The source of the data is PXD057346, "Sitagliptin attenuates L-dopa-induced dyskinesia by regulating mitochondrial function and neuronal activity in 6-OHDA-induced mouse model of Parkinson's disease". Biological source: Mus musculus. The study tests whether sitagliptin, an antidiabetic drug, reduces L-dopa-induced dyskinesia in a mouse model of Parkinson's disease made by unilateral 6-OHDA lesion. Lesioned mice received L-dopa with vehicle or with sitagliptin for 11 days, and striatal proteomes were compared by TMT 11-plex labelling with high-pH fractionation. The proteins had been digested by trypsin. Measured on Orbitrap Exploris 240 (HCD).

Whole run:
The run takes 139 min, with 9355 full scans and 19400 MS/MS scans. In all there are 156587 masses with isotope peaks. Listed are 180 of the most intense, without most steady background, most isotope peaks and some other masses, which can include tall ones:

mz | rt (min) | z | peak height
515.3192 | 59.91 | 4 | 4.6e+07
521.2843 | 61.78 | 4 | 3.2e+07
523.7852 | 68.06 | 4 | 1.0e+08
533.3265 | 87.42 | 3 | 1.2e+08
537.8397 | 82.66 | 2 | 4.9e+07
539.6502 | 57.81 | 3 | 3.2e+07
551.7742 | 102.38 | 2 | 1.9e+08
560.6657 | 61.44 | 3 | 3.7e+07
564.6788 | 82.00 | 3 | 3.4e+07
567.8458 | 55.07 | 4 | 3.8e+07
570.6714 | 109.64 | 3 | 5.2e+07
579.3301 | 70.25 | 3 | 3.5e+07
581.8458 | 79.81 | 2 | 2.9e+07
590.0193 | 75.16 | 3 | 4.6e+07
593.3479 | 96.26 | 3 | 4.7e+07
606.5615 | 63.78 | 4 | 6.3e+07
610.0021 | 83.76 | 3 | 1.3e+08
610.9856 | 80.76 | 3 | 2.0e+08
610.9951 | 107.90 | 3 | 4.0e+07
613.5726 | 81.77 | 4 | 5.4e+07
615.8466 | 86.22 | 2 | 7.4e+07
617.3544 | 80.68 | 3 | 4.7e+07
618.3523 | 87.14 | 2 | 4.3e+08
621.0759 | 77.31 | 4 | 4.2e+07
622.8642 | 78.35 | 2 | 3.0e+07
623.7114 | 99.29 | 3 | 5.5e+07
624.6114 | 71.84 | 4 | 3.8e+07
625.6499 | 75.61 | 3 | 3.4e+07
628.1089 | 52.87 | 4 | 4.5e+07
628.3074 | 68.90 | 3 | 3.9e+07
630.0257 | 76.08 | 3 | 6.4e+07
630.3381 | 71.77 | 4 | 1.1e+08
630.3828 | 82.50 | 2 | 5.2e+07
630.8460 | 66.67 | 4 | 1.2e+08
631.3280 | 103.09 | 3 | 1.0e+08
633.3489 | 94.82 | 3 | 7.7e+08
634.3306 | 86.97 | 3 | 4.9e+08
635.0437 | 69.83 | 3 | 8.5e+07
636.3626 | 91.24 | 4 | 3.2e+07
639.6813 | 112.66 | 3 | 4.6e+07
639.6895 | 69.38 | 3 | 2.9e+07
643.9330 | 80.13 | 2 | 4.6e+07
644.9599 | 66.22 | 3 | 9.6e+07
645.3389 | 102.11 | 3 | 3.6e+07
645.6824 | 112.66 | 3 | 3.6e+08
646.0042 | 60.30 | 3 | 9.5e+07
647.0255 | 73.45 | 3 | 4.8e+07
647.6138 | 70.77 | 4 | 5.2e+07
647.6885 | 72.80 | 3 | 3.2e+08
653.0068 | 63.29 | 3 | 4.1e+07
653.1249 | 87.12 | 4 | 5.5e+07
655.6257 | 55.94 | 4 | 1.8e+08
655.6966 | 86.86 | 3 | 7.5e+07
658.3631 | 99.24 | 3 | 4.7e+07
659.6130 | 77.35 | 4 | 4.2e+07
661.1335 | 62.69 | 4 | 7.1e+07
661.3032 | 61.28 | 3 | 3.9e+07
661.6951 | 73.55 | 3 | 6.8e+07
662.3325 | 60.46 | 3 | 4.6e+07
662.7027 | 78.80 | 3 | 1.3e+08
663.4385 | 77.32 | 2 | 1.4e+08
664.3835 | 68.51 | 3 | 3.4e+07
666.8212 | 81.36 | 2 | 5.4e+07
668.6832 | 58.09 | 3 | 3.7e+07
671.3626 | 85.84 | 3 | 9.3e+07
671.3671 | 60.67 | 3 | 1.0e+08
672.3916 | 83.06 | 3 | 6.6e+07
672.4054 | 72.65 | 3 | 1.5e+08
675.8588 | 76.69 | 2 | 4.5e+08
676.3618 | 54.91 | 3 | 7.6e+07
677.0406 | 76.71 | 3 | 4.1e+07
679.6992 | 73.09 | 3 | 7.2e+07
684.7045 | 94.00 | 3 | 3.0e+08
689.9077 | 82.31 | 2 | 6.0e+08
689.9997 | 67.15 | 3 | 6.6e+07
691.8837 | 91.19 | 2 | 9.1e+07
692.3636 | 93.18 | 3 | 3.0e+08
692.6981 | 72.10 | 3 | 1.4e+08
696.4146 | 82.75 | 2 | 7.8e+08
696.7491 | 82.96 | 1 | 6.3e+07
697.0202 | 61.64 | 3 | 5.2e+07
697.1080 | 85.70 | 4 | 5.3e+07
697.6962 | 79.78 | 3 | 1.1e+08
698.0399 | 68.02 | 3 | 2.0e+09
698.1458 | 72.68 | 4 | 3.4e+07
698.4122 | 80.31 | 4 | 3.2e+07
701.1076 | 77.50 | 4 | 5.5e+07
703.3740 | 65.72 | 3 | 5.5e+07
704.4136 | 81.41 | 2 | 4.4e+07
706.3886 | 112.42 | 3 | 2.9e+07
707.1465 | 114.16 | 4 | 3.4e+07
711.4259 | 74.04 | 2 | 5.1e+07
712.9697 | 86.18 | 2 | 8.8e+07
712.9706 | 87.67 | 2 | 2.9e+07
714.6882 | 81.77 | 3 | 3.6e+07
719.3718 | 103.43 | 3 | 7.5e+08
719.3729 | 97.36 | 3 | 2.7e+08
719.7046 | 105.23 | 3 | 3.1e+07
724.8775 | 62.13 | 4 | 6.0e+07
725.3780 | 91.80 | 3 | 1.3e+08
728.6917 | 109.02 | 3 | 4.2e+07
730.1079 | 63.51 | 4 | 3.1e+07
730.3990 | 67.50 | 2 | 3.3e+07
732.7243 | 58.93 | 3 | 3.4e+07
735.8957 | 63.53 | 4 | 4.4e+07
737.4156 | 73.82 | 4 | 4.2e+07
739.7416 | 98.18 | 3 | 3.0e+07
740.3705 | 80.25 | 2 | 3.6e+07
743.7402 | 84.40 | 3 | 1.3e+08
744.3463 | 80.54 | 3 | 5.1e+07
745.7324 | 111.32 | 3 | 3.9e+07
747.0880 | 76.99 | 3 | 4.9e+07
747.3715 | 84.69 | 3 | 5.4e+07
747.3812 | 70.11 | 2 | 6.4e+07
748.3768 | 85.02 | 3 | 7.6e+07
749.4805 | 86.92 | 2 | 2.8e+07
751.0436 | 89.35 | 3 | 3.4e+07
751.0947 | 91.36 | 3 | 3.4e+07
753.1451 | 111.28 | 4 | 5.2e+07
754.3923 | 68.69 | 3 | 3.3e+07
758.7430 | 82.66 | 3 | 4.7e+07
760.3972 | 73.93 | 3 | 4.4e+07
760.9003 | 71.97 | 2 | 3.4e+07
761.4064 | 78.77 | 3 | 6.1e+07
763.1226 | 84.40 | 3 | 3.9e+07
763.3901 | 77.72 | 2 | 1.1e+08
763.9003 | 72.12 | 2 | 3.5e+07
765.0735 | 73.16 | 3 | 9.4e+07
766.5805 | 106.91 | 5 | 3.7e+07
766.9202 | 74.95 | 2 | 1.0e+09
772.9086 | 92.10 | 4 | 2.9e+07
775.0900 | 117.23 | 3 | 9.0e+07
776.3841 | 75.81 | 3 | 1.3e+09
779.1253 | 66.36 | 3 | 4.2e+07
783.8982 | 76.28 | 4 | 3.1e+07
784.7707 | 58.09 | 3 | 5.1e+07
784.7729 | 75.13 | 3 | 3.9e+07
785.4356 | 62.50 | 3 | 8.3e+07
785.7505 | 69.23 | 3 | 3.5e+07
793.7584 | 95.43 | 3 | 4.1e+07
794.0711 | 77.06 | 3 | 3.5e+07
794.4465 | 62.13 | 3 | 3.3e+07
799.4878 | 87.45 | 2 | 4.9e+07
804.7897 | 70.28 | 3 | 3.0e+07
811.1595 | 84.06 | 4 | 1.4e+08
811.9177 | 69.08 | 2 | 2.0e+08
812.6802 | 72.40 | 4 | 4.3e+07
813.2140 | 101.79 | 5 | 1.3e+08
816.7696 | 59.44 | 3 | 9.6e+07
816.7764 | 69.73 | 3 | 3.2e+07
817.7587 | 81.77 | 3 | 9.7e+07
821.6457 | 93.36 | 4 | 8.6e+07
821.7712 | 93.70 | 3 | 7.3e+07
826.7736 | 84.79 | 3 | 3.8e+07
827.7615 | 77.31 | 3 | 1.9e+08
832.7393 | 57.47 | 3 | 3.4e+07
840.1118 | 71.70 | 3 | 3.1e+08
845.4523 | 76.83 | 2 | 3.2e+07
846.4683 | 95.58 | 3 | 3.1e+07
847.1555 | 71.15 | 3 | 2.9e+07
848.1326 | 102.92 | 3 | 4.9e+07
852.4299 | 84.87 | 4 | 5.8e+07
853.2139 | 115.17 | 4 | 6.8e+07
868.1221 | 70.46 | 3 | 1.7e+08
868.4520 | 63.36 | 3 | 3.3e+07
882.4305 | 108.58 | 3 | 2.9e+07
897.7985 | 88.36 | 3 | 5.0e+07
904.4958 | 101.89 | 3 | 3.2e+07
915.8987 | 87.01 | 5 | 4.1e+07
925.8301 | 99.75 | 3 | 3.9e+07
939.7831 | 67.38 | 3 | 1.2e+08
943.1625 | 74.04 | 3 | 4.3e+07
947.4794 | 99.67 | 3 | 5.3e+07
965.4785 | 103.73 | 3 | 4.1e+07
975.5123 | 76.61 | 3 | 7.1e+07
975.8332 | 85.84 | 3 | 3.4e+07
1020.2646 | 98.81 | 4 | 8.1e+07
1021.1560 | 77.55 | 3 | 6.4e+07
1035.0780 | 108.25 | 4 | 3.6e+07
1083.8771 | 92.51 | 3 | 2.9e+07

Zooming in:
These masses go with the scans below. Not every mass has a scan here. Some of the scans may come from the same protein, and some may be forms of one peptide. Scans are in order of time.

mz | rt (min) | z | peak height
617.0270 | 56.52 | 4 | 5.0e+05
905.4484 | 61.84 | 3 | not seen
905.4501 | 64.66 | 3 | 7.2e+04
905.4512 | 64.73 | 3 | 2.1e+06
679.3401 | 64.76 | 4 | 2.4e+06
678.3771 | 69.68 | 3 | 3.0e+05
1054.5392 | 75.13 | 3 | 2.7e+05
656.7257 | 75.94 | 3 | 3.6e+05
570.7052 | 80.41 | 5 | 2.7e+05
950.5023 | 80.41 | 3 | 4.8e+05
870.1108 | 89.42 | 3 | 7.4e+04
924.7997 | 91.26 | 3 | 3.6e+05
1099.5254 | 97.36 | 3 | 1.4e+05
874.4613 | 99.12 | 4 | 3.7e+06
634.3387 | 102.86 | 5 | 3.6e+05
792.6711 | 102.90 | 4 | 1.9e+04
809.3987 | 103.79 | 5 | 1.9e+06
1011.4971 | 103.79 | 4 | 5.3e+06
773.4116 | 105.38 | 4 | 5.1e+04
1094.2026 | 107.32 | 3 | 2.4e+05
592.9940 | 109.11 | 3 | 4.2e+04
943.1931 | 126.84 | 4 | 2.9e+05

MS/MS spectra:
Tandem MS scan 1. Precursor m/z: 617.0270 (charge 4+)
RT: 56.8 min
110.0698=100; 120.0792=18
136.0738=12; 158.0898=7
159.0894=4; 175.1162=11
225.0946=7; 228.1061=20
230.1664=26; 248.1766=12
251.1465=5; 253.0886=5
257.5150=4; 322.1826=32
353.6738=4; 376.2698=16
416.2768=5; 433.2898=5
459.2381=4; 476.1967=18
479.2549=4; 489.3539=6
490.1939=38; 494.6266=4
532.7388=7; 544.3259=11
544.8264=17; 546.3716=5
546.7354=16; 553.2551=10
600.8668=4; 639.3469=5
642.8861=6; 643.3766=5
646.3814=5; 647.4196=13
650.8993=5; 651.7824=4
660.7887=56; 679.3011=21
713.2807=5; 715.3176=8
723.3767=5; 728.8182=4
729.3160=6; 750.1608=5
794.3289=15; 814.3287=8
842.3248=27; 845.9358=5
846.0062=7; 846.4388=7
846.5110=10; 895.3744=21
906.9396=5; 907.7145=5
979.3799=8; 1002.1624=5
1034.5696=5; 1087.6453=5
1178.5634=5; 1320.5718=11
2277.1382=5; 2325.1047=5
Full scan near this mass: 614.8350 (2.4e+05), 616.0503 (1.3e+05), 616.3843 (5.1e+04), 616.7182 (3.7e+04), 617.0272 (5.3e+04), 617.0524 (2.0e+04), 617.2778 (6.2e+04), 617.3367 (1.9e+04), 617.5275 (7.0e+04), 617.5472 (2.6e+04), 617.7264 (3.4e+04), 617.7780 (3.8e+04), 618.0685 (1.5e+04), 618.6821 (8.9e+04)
Interpreted peaks: imm. H = 110.0698 | imm. F = 120.0792 | imm. Y = 136.0738 | y1-17 = 158.0898 | y1 = 175.1162 | internal DH-28 = 225.0946 | cleaved tag = 230.1664 | internal HL = 251.1465 | internal DH = 253.0886 | y2 = 322.1826 | internal HLLD = 479.2549 | b5^2+ = 490.1939 | b6^2+ = 546.7354 | b2 = 553.2551 | b8-18^2+ = 651.7824 | b8^2+ = 660.7887 | y5 = 679.3011 | b3 = 713.2807 | b9^2+ = 729.3160 | y6 = 794.3289 | a4 = 814.3287 | b4 = 842.3248 | y7 = 895.3744 | b5 = 979.3799 | b8 = 1320.5718
ID: (+229.16)-YC(+57.02)C(+57.02)EHLLDHITN(+0.98)NQDFR (0.98)
Protein: Protein phosphatase 1A (Ppm1a, P49443)

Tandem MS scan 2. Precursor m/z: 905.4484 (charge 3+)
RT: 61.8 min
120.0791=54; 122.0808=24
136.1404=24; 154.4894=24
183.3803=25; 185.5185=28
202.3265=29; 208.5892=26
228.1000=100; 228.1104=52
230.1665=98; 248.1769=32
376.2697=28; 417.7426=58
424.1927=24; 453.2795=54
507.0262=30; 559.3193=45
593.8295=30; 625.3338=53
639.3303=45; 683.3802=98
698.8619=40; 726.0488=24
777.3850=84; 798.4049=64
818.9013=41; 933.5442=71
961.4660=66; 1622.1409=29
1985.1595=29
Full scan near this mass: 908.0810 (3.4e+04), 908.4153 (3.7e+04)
Interpreted peaks: imm. F = 120.0791 | cleaved tag = 230.1665 | y1 = 376.2697 | b3^2+ = 417.7426 | b6^2+ = 559.3193 | b7^2+ = 639.3303 | y4 = 683.3802 | b9^2+ = 777.3850 | y5 = 798.4049 | b10-18^2+ = 818.9013 | b4 = 933.5442 | y6 = 961.4660
ID: (+229.16)-K(+229.16)SC(+57.02)VPSC(+57.02)FETVYDGYSK(+229.16) (0.99)
Protein: Ly-6/neurotoxin-like protein 1 (Lynx1, P0DP60)

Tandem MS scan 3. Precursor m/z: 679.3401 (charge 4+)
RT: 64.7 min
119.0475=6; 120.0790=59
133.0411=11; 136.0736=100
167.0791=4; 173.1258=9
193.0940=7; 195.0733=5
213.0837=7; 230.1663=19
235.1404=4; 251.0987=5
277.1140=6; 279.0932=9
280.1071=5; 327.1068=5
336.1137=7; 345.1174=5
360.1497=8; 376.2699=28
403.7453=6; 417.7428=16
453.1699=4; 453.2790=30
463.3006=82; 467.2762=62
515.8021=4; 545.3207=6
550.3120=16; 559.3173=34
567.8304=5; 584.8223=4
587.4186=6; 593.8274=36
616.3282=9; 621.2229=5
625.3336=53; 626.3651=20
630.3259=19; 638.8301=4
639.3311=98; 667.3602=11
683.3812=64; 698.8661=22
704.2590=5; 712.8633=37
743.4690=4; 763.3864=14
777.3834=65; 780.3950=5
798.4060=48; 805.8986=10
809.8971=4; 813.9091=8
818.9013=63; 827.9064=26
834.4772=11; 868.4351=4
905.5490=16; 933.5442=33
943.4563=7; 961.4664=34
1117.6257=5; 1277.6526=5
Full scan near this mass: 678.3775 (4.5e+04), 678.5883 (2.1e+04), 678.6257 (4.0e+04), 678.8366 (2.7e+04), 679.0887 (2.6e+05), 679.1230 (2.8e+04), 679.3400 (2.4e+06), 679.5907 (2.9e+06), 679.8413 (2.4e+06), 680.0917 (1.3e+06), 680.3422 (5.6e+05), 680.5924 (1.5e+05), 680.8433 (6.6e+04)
The same neutral mass as scan 2, at another charge, but 3 min later. Recurring here: scan 2's b4, b6^2+, b7^2+, b9^2+, y1, y4, y5 and y6.
Interpreted peaks: imm. F = 120.0790 | imm. C(cam) = 133.0411 | imm. Y = 136.0736 | cleaved tag = 230.1663 | internal YS = 251.0987 | internal FE = 277.1140 | internal YD = 279.0932 | internal PSC(+57.02)-18 = 327.1068 | internal YDG = 336.1137 | internal PSC(+57.02) = 345.1174 | y1 = 376.2699 | b3^2+ = 417.7428 | y2 = 463.3006 | b4^2+ = 467.2762 | b5^2+ = 515.8021 | b6-18^2+ = 550.3120 | b6^2+ = 559.3173 | b1 = 587.4186 | internal PSC(+57.02)FE = 621.2229 | y3 = 626.3651 | b7-18^2+ = 630.3259 | b7^2+ = 639.3311 | y4 = 683.3812 | b8^2+ = 712.8633 | b9^2+ = 777.3834 | y5-18 = 780.3950 | y5 = 798.4060 | b10-18^2+ = 818.9013 | b10^2+ = 827.9064 | b3 = 834.4772 | b11-18^2+ = 868.4351 | a4 = 905.5490 | b4 = 933.5442 | y6-18 = 943.4563 | y6 = 961.4664 | b6 = 1117.6257 | b7 = 1277.6526
ID: (+229.16)-K(+229.16)SC(+57.02)VPSC(+57.02)FETVYDGYSK(+229.16) (0.99)
Protein: Ly-6/neurotoxin-like protein 1 (Lynx1, P0DP60)

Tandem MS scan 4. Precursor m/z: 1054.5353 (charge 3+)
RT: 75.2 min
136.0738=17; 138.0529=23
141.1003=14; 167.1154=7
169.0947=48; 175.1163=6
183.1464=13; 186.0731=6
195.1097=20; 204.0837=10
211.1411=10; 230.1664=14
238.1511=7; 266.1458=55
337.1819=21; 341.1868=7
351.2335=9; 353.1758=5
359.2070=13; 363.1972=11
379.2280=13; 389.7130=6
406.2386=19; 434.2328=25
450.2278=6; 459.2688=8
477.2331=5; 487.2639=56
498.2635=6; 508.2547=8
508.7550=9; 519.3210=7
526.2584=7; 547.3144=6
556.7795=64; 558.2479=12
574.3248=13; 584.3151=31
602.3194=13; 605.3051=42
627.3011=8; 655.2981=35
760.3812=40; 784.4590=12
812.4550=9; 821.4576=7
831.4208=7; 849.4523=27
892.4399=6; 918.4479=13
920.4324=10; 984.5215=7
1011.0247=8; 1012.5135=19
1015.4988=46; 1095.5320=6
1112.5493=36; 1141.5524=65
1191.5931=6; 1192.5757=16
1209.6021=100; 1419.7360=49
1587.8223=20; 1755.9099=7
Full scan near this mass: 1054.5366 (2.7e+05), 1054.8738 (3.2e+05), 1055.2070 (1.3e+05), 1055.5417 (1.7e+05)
Interpreted peaks: imm. Y = 136.0738 | internal PA-28 = 141.1003 | internal PP-28 = 167.1154 | internal PA = 169.0947 | y1 = 175.1163 | internal PL-28 = 183.1464 | internal PP = 195.1097 | internal PL = 211.1411 | cleaved tag = 230.1664 | internal PPA = 266.1458 | internal PAPA = 337.1819 | internal PPSA = 353.1758 | b1 = 359.2070 | internal PPPA = 363.1972 | internal PAPL = 379.2280 | internal PPAPA = 434.2328 | internal PPPSA = 450.2278 | a2 = 459.2688 | y4 = 477.2331 | b2 = 487.2639 | y10^2+ = 508.2547 | y10^2+ 13C = 508.7550 | internal PPPAY = 526.2584 | internal PAPAPL = 547.3144 | y11^2+ = 556.7795 | internal PPAYE = 558.2479 | b3 = 584.3151 | y12^2+ = 605.3051 | internal PPPAYE = 655.2981 | y7 = 760.3812 | a6 = 821.4576 | y8 = 831.4208 | b6 = 849.4523 | y9 = 918.4479 | a7 = 984.5215 | y21^2+ = 1011.0247 | b7 = 1012.5135 | y10 = 1015.4988 | y11-17 = 1095.5320 | y11 = 1112.5493 | b8 = 1141.5524 | y12-18 = 1191.5931 | y12-17 = 1192.5757 | y12 = 1209.6021 | y14 = 1419.7360 | y16 = 1587.8223 | y18 = 1755.9099
ID: (+229.16)-EQPPPAYEPPAPAPAPLPPPSAPSVQSSR (0.99)
Protein: Secretory carrier-associated membrane protein (Scamp3, Q3UXS0)

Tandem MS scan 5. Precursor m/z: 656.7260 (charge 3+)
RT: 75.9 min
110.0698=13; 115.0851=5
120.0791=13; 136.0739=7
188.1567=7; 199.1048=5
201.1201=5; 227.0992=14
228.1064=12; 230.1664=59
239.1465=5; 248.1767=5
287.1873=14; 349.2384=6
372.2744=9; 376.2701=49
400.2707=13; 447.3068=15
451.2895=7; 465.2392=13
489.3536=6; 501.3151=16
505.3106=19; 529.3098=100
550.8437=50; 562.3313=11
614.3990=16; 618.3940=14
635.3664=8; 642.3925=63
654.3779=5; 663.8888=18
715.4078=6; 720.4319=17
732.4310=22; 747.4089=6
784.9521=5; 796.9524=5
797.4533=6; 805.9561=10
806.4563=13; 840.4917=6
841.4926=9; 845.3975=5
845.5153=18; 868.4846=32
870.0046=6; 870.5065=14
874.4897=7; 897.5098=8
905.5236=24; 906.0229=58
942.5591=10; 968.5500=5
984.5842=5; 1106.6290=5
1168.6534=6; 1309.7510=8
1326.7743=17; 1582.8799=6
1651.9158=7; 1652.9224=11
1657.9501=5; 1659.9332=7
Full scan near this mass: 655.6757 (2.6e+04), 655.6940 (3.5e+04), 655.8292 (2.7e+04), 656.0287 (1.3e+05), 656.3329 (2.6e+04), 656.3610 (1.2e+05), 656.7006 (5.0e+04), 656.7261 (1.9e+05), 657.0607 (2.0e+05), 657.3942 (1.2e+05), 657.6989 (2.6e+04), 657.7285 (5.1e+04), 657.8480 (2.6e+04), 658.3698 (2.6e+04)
Interpreted peaks: internal PE-28 = 199.1048 | internal PE = 227.0992 | cleaved tag = 230.1664 | b1 = 287.1873 | a2 = 372.2744 | y1 = 376.2701 | b2 = 400.2707 | y6^2+ = 501.3151 | y2 = 505.3106 | b3 = 529.3098 | y7^2+ = 550.8437 | b8^2+ = 562.3313 | a4 = 614.3990 | y3 = 618.3940 | b4 = 642.3925 | y9^2+ = 663.8888 | y4-17 = 715.4078 | y10^2+ = 720.4319 | y4 = 732.4310 | y11^2+ = 784.9521 | b12^2+ = 796.9524 | b12^2+ 13C = 797.4533 | a6 = 840.4917 | y12^2+ = 841.4926 | y5 = 845.5153 | b6 = 868.4846 | y6-17 = 984.5842 | b8-17 = 1106.6290 | y9-17 = 1309.7510 | y9 = 1326.7743
ID: (+229.16)-GIEIPEVRLNLEK(+229.16) (0.99)
Protein: Dihydrolipoyl dehydrogenase, mitochondrial (Dld, O08749)

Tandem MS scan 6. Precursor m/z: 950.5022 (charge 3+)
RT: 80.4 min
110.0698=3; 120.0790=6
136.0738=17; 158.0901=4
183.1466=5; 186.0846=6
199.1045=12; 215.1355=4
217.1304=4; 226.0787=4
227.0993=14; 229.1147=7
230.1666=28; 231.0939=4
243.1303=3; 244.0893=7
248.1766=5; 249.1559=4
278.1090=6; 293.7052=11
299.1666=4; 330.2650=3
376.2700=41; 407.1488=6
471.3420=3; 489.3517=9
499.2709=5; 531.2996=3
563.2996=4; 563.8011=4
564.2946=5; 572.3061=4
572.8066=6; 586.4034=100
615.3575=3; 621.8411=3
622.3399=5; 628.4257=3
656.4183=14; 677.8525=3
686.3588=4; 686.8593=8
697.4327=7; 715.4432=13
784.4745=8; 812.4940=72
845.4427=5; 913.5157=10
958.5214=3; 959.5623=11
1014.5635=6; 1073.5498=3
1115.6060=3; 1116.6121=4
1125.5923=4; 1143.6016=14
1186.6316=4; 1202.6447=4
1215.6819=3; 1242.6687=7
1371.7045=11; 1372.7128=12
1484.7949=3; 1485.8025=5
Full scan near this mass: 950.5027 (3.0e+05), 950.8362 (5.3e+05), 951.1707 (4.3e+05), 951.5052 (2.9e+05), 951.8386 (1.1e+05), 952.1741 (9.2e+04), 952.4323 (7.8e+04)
Interpreted peaks: imm. F = 120.0790 | imm. Y = 136.0738 | a2 = 158.0901 | b2 = 186.0846 | internal PE-28 = 199.1045 | internal EL-28 = 215.1355 | internal NE-18 = 226.0787 | internal PE = 227.0993 | internal EV = 229.1147 | cleaved tag = 230.1666 | internal ET = 231.0939 | internal EL = 243.1303 | internal NE = 244.0893 | internal YN = 278.1090 | y3^2+ = 293.7052 | b3 = 299.1666 | y1 = 376.2700 | internal YNE = 407.1488 | y2-18 = 471.3420 | y2 = 489.3517 | b7-17^2+ = 499.2709 | b8-18^2+ = 563.2996 | b8-18^2+ 13C = 563.8011 | b8^2+ = 572.3061 | b8^2+ 13C = 572.8066 | y3 = 586.4034 | internal K(+229.16)QE = 615.3575 | b9^2+ = 621.8411 | b9^2+ 13C = 622.3399 | a4 = 628.4257 | b4 = 656.4183 | b10^2+ = 686.3588 | y4-18 = 697.4327 | y4 = 715.4432 | b5 = 784.4745 | y5 = 812.4940 | y12-17^2+ = 845.4427 | b6 = 913.5157 | y6 = 959.5623 | b7 = 1014.5635 | a8 = 1115.6060 | b8-18 = 1125.5923 | b8 = 1143.6016 | y8 = 1202.6447 | b9 = 1242.6687 | b10 = 1371.7045 | b10 13C = 1372.7128 | b11 = 1484.7949 | b11 13C = 1485.8025
ID: NALK(+229.16)QETEVELYNEFPEPIK(+229.16) (0.99)
Protein: Ras-related protein Rab-7a (Rab7a, P51150)

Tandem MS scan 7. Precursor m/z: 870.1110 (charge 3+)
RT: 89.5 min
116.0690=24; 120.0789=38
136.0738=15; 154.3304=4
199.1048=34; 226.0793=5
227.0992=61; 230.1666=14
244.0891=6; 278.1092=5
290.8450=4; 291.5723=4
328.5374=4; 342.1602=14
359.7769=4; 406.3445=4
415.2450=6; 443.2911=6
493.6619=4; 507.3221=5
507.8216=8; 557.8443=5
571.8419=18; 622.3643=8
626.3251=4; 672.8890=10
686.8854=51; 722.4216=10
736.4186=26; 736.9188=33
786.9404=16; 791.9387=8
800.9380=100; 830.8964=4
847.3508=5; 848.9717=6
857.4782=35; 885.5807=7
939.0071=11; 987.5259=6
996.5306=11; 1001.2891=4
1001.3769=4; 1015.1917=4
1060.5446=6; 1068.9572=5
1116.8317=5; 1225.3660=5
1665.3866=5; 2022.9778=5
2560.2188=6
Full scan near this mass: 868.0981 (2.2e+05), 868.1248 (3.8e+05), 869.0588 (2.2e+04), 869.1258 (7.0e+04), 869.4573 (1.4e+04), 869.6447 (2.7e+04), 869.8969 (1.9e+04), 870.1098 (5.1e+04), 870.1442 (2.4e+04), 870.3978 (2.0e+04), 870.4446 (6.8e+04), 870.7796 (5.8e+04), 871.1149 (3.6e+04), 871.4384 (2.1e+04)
Interpreted peaks: y1 = 116.0690 | imm. F = 120.0789 | imm. Y = 136.0738 | internal NE-18 = 226.0793 | y2-18 = 227.0992 | cleaved tag = 230.1666 | internal NE = 244.0891 | internal YN = 278.1092 | y3 = 342.1602 | b2 = 415.2450 | b4^2+ = 443.2911 | b5^2+ = 507.3221 | b6^2+ = 571.8419 | b7^2+ = 622.3643 | b8^2+ = 686.8854 | b9^2+ = 736.4186 | b9^2+ 13C = 736.9188 | b10-18^2+ = 791.9387 | b10^2+ = 800.9380 | b11-17^2+ = 848.9717 | b11^2+ = 857.4782 | b4 = 885.5807 | b12^2+ = 939.0071 | b13-17^2+ = 987.5259 | b14^2+ = 1060.5446
ID: (+229.16)-NALK(+229.16)QETEVELYNEFPEP (0.99)
Protein: Ras-related protein Rab-7a (Rab7a, P51150)

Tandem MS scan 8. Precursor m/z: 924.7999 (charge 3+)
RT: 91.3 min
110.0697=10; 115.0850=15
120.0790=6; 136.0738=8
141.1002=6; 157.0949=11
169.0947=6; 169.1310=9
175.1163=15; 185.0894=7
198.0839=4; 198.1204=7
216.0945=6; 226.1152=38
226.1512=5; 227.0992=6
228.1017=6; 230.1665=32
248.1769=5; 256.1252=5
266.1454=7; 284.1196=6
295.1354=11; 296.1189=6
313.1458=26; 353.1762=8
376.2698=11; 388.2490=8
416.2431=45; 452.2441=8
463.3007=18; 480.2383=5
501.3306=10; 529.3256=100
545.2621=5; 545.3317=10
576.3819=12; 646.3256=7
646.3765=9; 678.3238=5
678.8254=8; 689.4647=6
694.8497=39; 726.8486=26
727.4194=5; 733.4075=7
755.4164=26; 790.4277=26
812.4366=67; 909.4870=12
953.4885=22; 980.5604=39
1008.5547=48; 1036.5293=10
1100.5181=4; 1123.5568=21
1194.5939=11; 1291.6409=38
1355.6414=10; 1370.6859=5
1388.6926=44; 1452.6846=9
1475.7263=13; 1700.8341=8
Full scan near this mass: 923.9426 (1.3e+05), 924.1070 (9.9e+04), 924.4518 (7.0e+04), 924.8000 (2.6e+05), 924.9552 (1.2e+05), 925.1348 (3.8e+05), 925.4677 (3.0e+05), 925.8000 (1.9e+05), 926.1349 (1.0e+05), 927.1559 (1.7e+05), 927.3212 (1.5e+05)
Interpreted peaks: imm. Y = 136.0738 | internal PA-28 = 141.1002 | internal SP-28 = 157.0949 | internal PA = 169.0947 | y1 = 175.1163 | internal SP = 185.0894 | internal QS-18 = 198.0839 | internal PQ-28 = 198.1204 | internal QS = 216.0945 | internal PQ = 226.1152 | internal PE = 227.0992 | cleaved tag = 230.1665 | internal PAS = 256.1252 | internal PPA = 266.1454 | internal PEG = 284.1196 | internal PQS-18 = 295.1354 | internal PQS = 313.1458 | internal SPPA = 353.1762 | a1 = 388.2490 | b1 = 416.2431 | internal PEGPV = 480.2383 | a2 = 501.3306 | b2 = 529.3256 | y5 = 545.3317 | y13-64^2+ = 646.3256 | y6 = 646.3765 | y13^2+ = 678.3238 | y13^2+ 13C = 678.8254 | y14-64^2+ = 694.8497 | y14^2+ = 726.8486 | a4 = 727.4194 | y7 = 733.4075 | b4 = 755.4164 | y8 = 790.4277 | b5 = 812.4366 | b6 = 909.4870 | y9 = 953.4885 | a7 = 980.5604 | b7 = 1008.5547 | y10-64 = 1036.5293 | y10 = 1100.5181 | y11-64 = 1123.5568 | y12-64 = 1194.5939 | y13-64 = 1291.6409 | y13 = 1355.6414 | y14-64 = 1388.6926 | y14 = 1452.6846 | y15-64 = 1475.7263 | y17-64 = 1700.8341
ID: (+229.16)-WLPEGPVPQSPPASM(+15.99)YGSTGSLIR (0.99)
Protein: PH and SEC7 domain-containing protein 1 (Psd, Q5DTT2)

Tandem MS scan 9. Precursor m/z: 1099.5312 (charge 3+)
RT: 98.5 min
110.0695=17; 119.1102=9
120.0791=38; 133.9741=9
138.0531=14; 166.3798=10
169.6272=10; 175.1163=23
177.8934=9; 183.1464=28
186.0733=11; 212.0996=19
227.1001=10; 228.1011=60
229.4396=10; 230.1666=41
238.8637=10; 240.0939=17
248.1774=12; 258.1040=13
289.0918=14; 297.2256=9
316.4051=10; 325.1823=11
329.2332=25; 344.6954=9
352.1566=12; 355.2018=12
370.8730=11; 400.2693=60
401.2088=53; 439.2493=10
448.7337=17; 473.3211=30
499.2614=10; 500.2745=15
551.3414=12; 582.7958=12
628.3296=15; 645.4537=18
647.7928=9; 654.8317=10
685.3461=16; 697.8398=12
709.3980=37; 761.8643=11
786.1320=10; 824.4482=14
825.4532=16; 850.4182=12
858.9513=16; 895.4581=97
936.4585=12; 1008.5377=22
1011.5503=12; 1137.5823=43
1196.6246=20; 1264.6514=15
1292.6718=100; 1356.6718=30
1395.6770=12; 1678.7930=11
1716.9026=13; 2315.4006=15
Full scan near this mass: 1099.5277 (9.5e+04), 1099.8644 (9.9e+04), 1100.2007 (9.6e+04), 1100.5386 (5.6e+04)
Interpreted peaks: imm. F = 120.0791 | y1 = 175.1163 | cleaved tag = 230.1666 | internal QVP = 325.1823 | b1 = 329.2332 | b2 = 400.2693 | y3 = 401.2088 | y4 = 500.2745 | y5 = 628.3296 | b5 = 709.3980 | y7-64 = 824.4482 | b7 = 895.4581 | b8 = 1008.5377 | b9 = 1137.5823 | y12-64 = 1292.6718 | y12 = 1356.6718
ID: (+229.16)-VAPPN(+0.98)ADLEQEFQDGVPNASVIM(+15.99)QVPER (0.85)
Protein: Mitochondrial fission factor (Mff, Q6PCP5)

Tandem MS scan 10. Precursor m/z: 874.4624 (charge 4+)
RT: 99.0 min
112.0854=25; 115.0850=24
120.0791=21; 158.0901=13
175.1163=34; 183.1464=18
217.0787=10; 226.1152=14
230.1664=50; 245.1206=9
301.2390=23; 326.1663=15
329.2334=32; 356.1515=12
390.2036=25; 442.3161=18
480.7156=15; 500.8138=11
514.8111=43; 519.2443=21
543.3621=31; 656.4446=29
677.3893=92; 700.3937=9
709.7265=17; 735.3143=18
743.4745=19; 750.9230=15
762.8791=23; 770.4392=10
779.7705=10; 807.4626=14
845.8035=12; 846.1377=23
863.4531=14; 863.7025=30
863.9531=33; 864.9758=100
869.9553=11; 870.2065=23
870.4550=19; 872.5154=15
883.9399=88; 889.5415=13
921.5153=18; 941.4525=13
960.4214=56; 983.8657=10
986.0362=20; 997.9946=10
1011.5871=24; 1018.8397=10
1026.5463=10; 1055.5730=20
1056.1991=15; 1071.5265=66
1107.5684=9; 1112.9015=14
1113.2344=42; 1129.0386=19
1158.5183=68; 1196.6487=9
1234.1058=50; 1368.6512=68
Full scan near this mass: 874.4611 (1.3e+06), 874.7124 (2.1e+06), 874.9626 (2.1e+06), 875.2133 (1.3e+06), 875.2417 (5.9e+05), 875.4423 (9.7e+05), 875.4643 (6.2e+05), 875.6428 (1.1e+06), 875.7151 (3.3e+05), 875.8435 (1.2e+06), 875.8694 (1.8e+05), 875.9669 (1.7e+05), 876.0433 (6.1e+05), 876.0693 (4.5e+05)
Interpreted peaks: imm. R-17 = 112.0854 | imm. F = 120.0791 | y1-17 = 158.0901 | y1 = 175.1163 | internal SE = 217.0787 | internal PQ = 226.1152 | cleaved tag = 230.1664 | y2-17 = 245.1206 | a1 = 301.2390 | internal PLD = 326.1663 | b1 = 329.2334 | y3 = 390.2036 | b2 = 442.3161 | y8^2+ = 480.7156 | b7^2+ = 514.8111 | y4 = 519.2443 | b3 = 543.3621 | b4 = 656.4446 | b10^2+ = 677.3893 | b16^3+ = 709.7265 | y6 = 735.3143 | b5 = 743.4745 | b11^2+ = 750.9230 | y13^2+ = 762.8791 | b18^3+ = 779.7705 | b12^2+ = 807.4626 | b20^3+ = 845.8035 | b20^3+ 13C = 846.1377 | b13^2+ = 864.9758 | precursor-18^4+ = 869.9553 | precursor-17^4+ = 870.2065 | precursor-17^4+ 13C = 870.4550 | b6 = 872.5154 | y15^2+ = 883.9399 | b14^2+ = 921.5153 | y16^2+ = 941.4525 | y8 = 960.4214 | b15^2+ = 986.0362 | y17^2+ = 997.9946 | b7-17 = 1011.5871 | b16-17^2+ = 1055.5730 | y27^3+ = 1056.1991 | y18^2+ = 1071.5265 | b27^3+ = 1107.5684 | y19^2+ = 1129.0386 | y10 = 1158.5183 | y21^2+ = 1234.1058 | y12 = 1368.6512
ID: (+229.16)-VLTLSERPLDFLDLERPLPTPQSEEQSR (0.99)
Protein: a variant or close relative of Mitochondrial fission factor (Mff, Q6PCP5)

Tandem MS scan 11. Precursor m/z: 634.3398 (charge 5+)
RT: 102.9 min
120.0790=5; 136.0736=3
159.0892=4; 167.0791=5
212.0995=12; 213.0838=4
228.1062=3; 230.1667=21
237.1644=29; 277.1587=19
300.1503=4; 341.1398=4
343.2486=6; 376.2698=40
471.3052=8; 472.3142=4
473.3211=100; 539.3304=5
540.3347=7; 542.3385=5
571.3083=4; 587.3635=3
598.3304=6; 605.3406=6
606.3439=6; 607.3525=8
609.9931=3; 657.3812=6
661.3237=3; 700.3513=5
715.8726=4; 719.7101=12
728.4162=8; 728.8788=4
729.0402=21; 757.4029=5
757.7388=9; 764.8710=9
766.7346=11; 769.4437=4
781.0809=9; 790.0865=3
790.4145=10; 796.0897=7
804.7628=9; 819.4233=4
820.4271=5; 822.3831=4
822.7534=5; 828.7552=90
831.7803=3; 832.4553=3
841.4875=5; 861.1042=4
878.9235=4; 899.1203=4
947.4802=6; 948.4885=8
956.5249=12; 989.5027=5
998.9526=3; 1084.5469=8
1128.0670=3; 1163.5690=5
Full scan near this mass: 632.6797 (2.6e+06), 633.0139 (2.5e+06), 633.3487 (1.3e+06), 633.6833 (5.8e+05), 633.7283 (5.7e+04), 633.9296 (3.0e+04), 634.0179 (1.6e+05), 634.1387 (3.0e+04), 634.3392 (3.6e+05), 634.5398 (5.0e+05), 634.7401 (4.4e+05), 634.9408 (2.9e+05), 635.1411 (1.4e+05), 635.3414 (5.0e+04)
Interpreted peaks: imm. W = 159.0892 | internal PN = 212.0995 | internal DP = 213.0838 | cleaved tag = 230.1667 | y2^2+ = 237.1644 | internal AID = 300.1503 | b1 = 343.2486 | y1 = 376.2698 | b2 = 471.3052 | y2 = 473.3211 | y3 = 587.3635 | b3 = 657.3812 | b4 = 728.4162 | b16^3+ = 729.0402 | b17^3+ = 766.7346 | b18^3+ = 790.4145 | b19^3+ = 828.7552 | b20^3+ = 861.1042 | b21^3+ = 899.1203 | b6 = 956.5249 | b16-17^2+ = 1084.5469
ID: (+229.16)-LQWAIDEEELRRSLSELADPNPK(+229.16) (0.99)
Protein: PH and SEC7 domain-containing protein 1 (Psd, Q5DTT2)

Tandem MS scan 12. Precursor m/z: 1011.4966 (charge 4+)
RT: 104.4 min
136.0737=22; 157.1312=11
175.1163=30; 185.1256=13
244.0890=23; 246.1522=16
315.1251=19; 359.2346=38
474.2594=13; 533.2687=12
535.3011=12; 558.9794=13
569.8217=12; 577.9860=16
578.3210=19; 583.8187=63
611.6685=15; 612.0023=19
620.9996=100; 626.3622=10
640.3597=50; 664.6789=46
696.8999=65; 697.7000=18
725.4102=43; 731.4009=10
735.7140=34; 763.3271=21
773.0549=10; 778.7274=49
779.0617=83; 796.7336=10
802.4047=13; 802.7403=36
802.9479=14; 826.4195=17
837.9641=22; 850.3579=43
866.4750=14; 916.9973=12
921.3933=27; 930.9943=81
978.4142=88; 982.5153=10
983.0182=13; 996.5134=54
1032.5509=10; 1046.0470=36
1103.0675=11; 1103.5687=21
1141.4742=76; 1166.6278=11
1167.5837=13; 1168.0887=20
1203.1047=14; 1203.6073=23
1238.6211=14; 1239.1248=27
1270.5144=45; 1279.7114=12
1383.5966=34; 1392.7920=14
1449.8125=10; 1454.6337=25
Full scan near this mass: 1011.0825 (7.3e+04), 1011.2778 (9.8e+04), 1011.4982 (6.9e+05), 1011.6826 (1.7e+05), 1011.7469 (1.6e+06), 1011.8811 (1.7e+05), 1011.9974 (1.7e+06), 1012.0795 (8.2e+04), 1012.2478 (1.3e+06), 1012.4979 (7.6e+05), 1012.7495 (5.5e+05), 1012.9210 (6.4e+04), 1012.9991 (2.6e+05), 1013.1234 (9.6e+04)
Interpreted peaks: imm. Y = 136.0737 | internal AL-28 = 157.1312 | y1 = 175.1163 | internal AL = 185.1256 | internal NE = 244.0890 | y2 = 246.1522 | internal NEA = 315.1251 | y3 = 359.2346 | y4 = 474.2594 | b3 = 533.2687 | b14^3+ = 535.3011 | b15^3+ = 558.9794 | b16^3+ = 577.9860 | b16^3+ 13C = 578.3210 | b9^2+ = 583.8187 | b17^3+ = 620.9996 | b10^2+ = 640.3597 | b18^3+ = 664.6789 | b11^2+ = 696.8999 | b19^3+ = 697.7000 | b12^2+ = 725.4102 | b20^3+ = 735.7140 | y6 = 763.3271 | b21^3+ = 778.7274 | b21^3+ 13C = 779.0617 | b22^3+ = 802.4047 | b22^3+ 13C = 802.7403 | b15^2+ = 837.9641 | y7 = 850.3579 | b16^2+ = 866.4750 | y8 = 921.3933 | b17^2+ = 930.9943 | y9 = 978.4142 | b18^2+ = 996.5134 | b19^2+ = 1046.0470 | b20^2+ = 1103.0675 | b20^2+ 13C = 1103.5687 | y10 = 1141.4742 | b9 = 1166.6278 | b21^2+ = 1167.5837 | b21^2+ 13C = 1168.0887 | b22^2+ = 1203.1047 | b22^2+ 13C = 1203.6073 | b23^2+ = 1238.6211 | b23^2+ 13C = 1239.1248 | y11 = 1270.5144 | b10 = 1279.7114 | y12 = 1383.5966 | b11 = 1392.7920 | b12 = 1449.8125 | y13 = 1454.6337
ID: (+229.16)-STDRVLGAHILGPGAGEMVNEAALALEYGASC(+57.02)EDIAR (0.99)
Protein: Dihydrolipoyl dehydrogenase, mitochondrial (Dld, O08749)

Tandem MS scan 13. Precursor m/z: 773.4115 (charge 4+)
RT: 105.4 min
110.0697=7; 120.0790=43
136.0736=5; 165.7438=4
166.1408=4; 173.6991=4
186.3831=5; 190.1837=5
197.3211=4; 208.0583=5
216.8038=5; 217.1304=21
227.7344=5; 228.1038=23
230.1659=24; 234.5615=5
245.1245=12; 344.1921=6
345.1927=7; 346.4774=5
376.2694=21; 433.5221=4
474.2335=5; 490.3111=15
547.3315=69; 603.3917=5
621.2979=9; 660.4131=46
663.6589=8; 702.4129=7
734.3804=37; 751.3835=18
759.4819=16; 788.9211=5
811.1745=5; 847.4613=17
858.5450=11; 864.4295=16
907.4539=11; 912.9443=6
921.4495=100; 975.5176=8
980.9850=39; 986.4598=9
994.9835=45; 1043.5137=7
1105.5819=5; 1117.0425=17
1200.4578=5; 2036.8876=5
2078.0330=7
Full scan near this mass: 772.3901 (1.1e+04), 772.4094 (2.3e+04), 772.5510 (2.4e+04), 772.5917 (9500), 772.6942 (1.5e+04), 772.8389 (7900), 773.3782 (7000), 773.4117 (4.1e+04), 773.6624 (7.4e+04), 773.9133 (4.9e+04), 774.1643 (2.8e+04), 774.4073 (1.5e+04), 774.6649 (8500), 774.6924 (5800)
Interpreted peaks: imm. F = 120.0790 | internal FP-28 = 217.1304 | cleaved tag = 230.1659 | internal FP = 245.1245 | internal PFV = 344.1921 | b1 = 345.1927 | y1 = 376.2694 | b2 = 474.2335 | y2 = 490.3111 | y3 = 547.3315 | b3 = 621.2979 | y4 = 660.4131 | b4 = 734.3804 | b11^2+ = 751.3835 | y5 = 759.4819 | b5 = 847.4613 | y6 = 858.5450 | b13^2+ = 864.4295 | b14-17^2+ = 912.9443 | b14^2+ = 921.4495 | b6 = 975.5176 | b15^2+ = 994.9835 | b16^2+ = 1043.5137 | b17^2+ = 1117.0425
ID: (+229.16)-DEFLIQASPRDPENFPFVVLGNK(+229.16) (0.99)
Protein: Ras-related protein Rab-7a (Rab7a, P51150)

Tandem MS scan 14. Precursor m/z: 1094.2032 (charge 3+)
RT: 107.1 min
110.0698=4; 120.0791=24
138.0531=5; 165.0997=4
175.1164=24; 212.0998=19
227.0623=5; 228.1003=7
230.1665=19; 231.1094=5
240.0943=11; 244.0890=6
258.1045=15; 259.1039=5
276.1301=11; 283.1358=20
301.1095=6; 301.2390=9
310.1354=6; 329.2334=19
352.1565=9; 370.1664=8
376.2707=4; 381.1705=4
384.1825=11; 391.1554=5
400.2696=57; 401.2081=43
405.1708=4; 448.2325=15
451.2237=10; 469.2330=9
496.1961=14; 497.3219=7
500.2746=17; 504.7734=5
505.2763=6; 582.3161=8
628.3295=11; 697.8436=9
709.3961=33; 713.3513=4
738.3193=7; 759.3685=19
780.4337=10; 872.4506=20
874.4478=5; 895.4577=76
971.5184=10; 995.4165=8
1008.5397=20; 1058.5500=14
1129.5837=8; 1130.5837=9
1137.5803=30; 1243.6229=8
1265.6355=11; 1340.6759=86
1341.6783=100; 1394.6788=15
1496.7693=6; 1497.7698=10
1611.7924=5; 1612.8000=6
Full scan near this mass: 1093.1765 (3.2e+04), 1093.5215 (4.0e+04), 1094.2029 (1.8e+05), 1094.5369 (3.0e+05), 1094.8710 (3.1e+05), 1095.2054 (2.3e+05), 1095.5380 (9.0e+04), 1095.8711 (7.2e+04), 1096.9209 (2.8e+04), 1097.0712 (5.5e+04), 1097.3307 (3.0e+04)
Against scan 9, the neutral mass is about 15.98 Da lighter. Shared peaks include scan 9's b5, b7, b8, b9, y1, y3, y4 and y5. Shifted by that mass: scan 9's y12 to 1340.6759.
Interpreted peaks: imm. F = 120.0791 | y1 = 175.1164 | internal PN = 212.0998 | cleaved tag = 230.1665 | internal EQ-18 = 240.0943 | internal QD = 244.0890 | internal EQ = 258.1045 | internal FQ = 276.1301 | internal PNA = 283.1358 | internal QDG = 301.1095 | a1 = 301.2390 | internal PPN(+0.98) = 310.1354 | b1 = 329.2334 | internal PNAS = 370.1664 | internal APPN(+0.98) = 381.1705 | y3-17 = 384.1825 | internal FQD = 391.1554 | b2 = 400.2696 | y3 = 401.2081 | internal QEF = 405.1708 | internal PNASV = 469.2330 | internal PPN(+0.98)AD = 496.1961 | b3 = 497.3219 | y4 = 500.2746 | internal PNASVI = 582.3161 | y5 = 628.3295 | b5 = 709.3961 | y6 = 759.3685 | b6 = 780.4337 | y7 = 872.4506 | b7 = 895.4577 | y8 = 971.5184 | b8 = 1008.5397 | y9 = 1058.5500 | y10 = 1129.5837 | y10 13C = 1130.5837 | b9 = 1137.5803 | y11 = 1243.6229 | b10 = 1265.6355 | y12 = 1340.6759 | y12 13C = 1341.6783 | b11 = 1394.6788 | y14 = 1496.7693 | y14 13C = 1497.7698 | y15 = 1611.7924 | y15 13C = 1612.8000
ID: (+229.16)-VAPPN(+0.98)ADLEQEFQDGVPNASVIMQVPER (0.98)
Protein: Mitochondrial fission factor (Mff, Q6PCP5)

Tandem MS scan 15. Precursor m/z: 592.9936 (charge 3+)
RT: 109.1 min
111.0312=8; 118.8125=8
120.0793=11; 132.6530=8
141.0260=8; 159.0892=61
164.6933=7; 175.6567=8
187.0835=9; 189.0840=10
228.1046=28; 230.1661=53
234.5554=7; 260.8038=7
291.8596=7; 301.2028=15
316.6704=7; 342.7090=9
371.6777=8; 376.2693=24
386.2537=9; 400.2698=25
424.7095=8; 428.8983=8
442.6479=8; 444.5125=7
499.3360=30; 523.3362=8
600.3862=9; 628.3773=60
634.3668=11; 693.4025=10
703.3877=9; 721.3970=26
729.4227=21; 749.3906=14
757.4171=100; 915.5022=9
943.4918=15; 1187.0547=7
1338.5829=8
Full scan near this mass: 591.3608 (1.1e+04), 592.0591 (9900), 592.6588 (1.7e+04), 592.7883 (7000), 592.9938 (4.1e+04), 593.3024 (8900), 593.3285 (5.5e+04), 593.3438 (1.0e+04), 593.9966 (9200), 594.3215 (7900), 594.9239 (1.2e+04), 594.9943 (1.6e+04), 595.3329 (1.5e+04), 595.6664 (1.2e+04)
Interpreted peaks: nothing assigned
ID: no confident match

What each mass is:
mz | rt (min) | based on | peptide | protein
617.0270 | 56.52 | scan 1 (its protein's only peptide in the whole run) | (+229.16)-YC(+57.02)C(+57.02)EHLLDHITN(+0.98)NQDFR | Ppm1a (rests on one peptide)
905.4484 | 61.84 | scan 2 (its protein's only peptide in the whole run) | (+229.16)-K(+229.16)SC(+57.02)VPSC(+57.02)FETVYDGYSK(+229.16) | Lynx1 (rests on one peptide)
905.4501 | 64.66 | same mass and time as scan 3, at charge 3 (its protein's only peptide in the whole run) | (+229.16)-K(+229.16)SC(+57.02)VPSC(+57.02)FETVYDGYSK(+229.16) | Lynx1 (rests on one peptide)
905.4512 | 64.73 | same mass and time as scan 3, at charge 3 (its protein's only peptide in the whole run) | (+229.16)-K(+229.16)SC(+57.02)VPSC(+57.02)FETVYDGYSK(+229.16) | Lynx1 (rests on one peptide)
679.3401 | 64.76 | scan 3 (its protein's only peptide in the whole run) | (+229.16)-K(+229.16)SC(+57.02)VPSC(+57.02)FETVYDGYSK(+229.16) | Lynx1 (rests on one peptide)
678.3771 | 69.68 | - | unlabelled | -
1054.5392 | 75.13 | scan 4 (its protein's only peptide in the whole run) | (+229.16)-EQPPPAYEPPAPAPAPLPPPSAPSVQSSR | Scamp3 (rests on one peptide)
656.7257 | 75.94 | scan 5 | (+229.16)-GIEIPEVRLNLEK(+229.16) | Dld
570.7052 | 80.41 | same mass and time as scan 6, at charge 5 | NALK(+229.16)QETEVELYNEFPEPIK(+229.16) | Rab7a
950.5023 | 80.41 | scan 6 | NALK(+229.16)QETEVELYNEFPEPIK(+229.16) | Rab7a
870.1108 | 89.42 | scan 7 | (+229.16)-NALK(+229.16)QETEVELYNEFPEP | Rab7a
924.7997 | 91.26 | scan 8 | (+229.16)-WLPEGPVPQSPPASM(+15.99)YGSTGSLIR | Psd
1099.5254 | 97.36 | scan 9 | (+229.16)-VAPPN(+0.98)ADLEQEFQDGVPNASVIM(+15.99)QVPER | Mff
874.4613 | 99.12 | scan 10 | (+229.16)-VLTLSERPLDFLDLERPLPTPQSEEQSR | a variant or close relative of Mff
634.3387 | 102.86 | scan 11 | (+229.16)-LQWAIDEEELRRSLSELADPNPK(+229.16) | Psd
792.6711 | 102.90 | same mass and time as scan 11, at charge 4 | (+229.16)-LQWAIDEEELRRSLSELADPNPK(+229.16) | Psd
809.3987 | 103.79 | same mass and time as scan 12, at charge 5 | (+229.16)-STDRVLGAHILGPGAGEMVNEAALALEYGASC(+57.02)EDIAR | Dld
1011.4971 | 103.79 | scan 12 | (+229.16)-STDRVLGAHILGPGAGEMVNEAALALEYGASC(+57.02)EDIAR | Dld
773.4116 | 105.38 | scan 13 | (+229.16)-DEFLIQASPRDPENFPFVVLGNK(+229.16) | Rab7a
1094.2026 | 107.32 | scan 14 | (+229.16)-VAPPN(+0.98)ADLEQEFQDGVPNASVIMQVPER | Mff
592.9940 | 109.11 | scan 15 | unlabelled | -
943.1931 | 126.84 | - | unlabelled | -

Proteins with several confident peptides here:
- Scans 5 and 12: 2 peptides of Dihydrolipoyl dehydrogenase, mitochondrial (Dld, O08749). These scans cover residues 110-122 and 446-482 of its 509 residues.
- Scans 6, 7 and 13: 3 peptides of Ras-related protein Rab-7a (Rab7a, P51150). These scans cover residues 104-126 and 172-191 of its 207 residues.
- Scans 8 and 11: 2 peptides of PH and SEC7 domain-containing protein 1 (Psd, Q5DTT2). These scans cover residues 25-48 and 708-730 of its 1024 residues.
- Scans 9, 10 and 14: 2 peptides of Mitochondrial fission factor (Mff, Q6PCP5) or of its close relatives.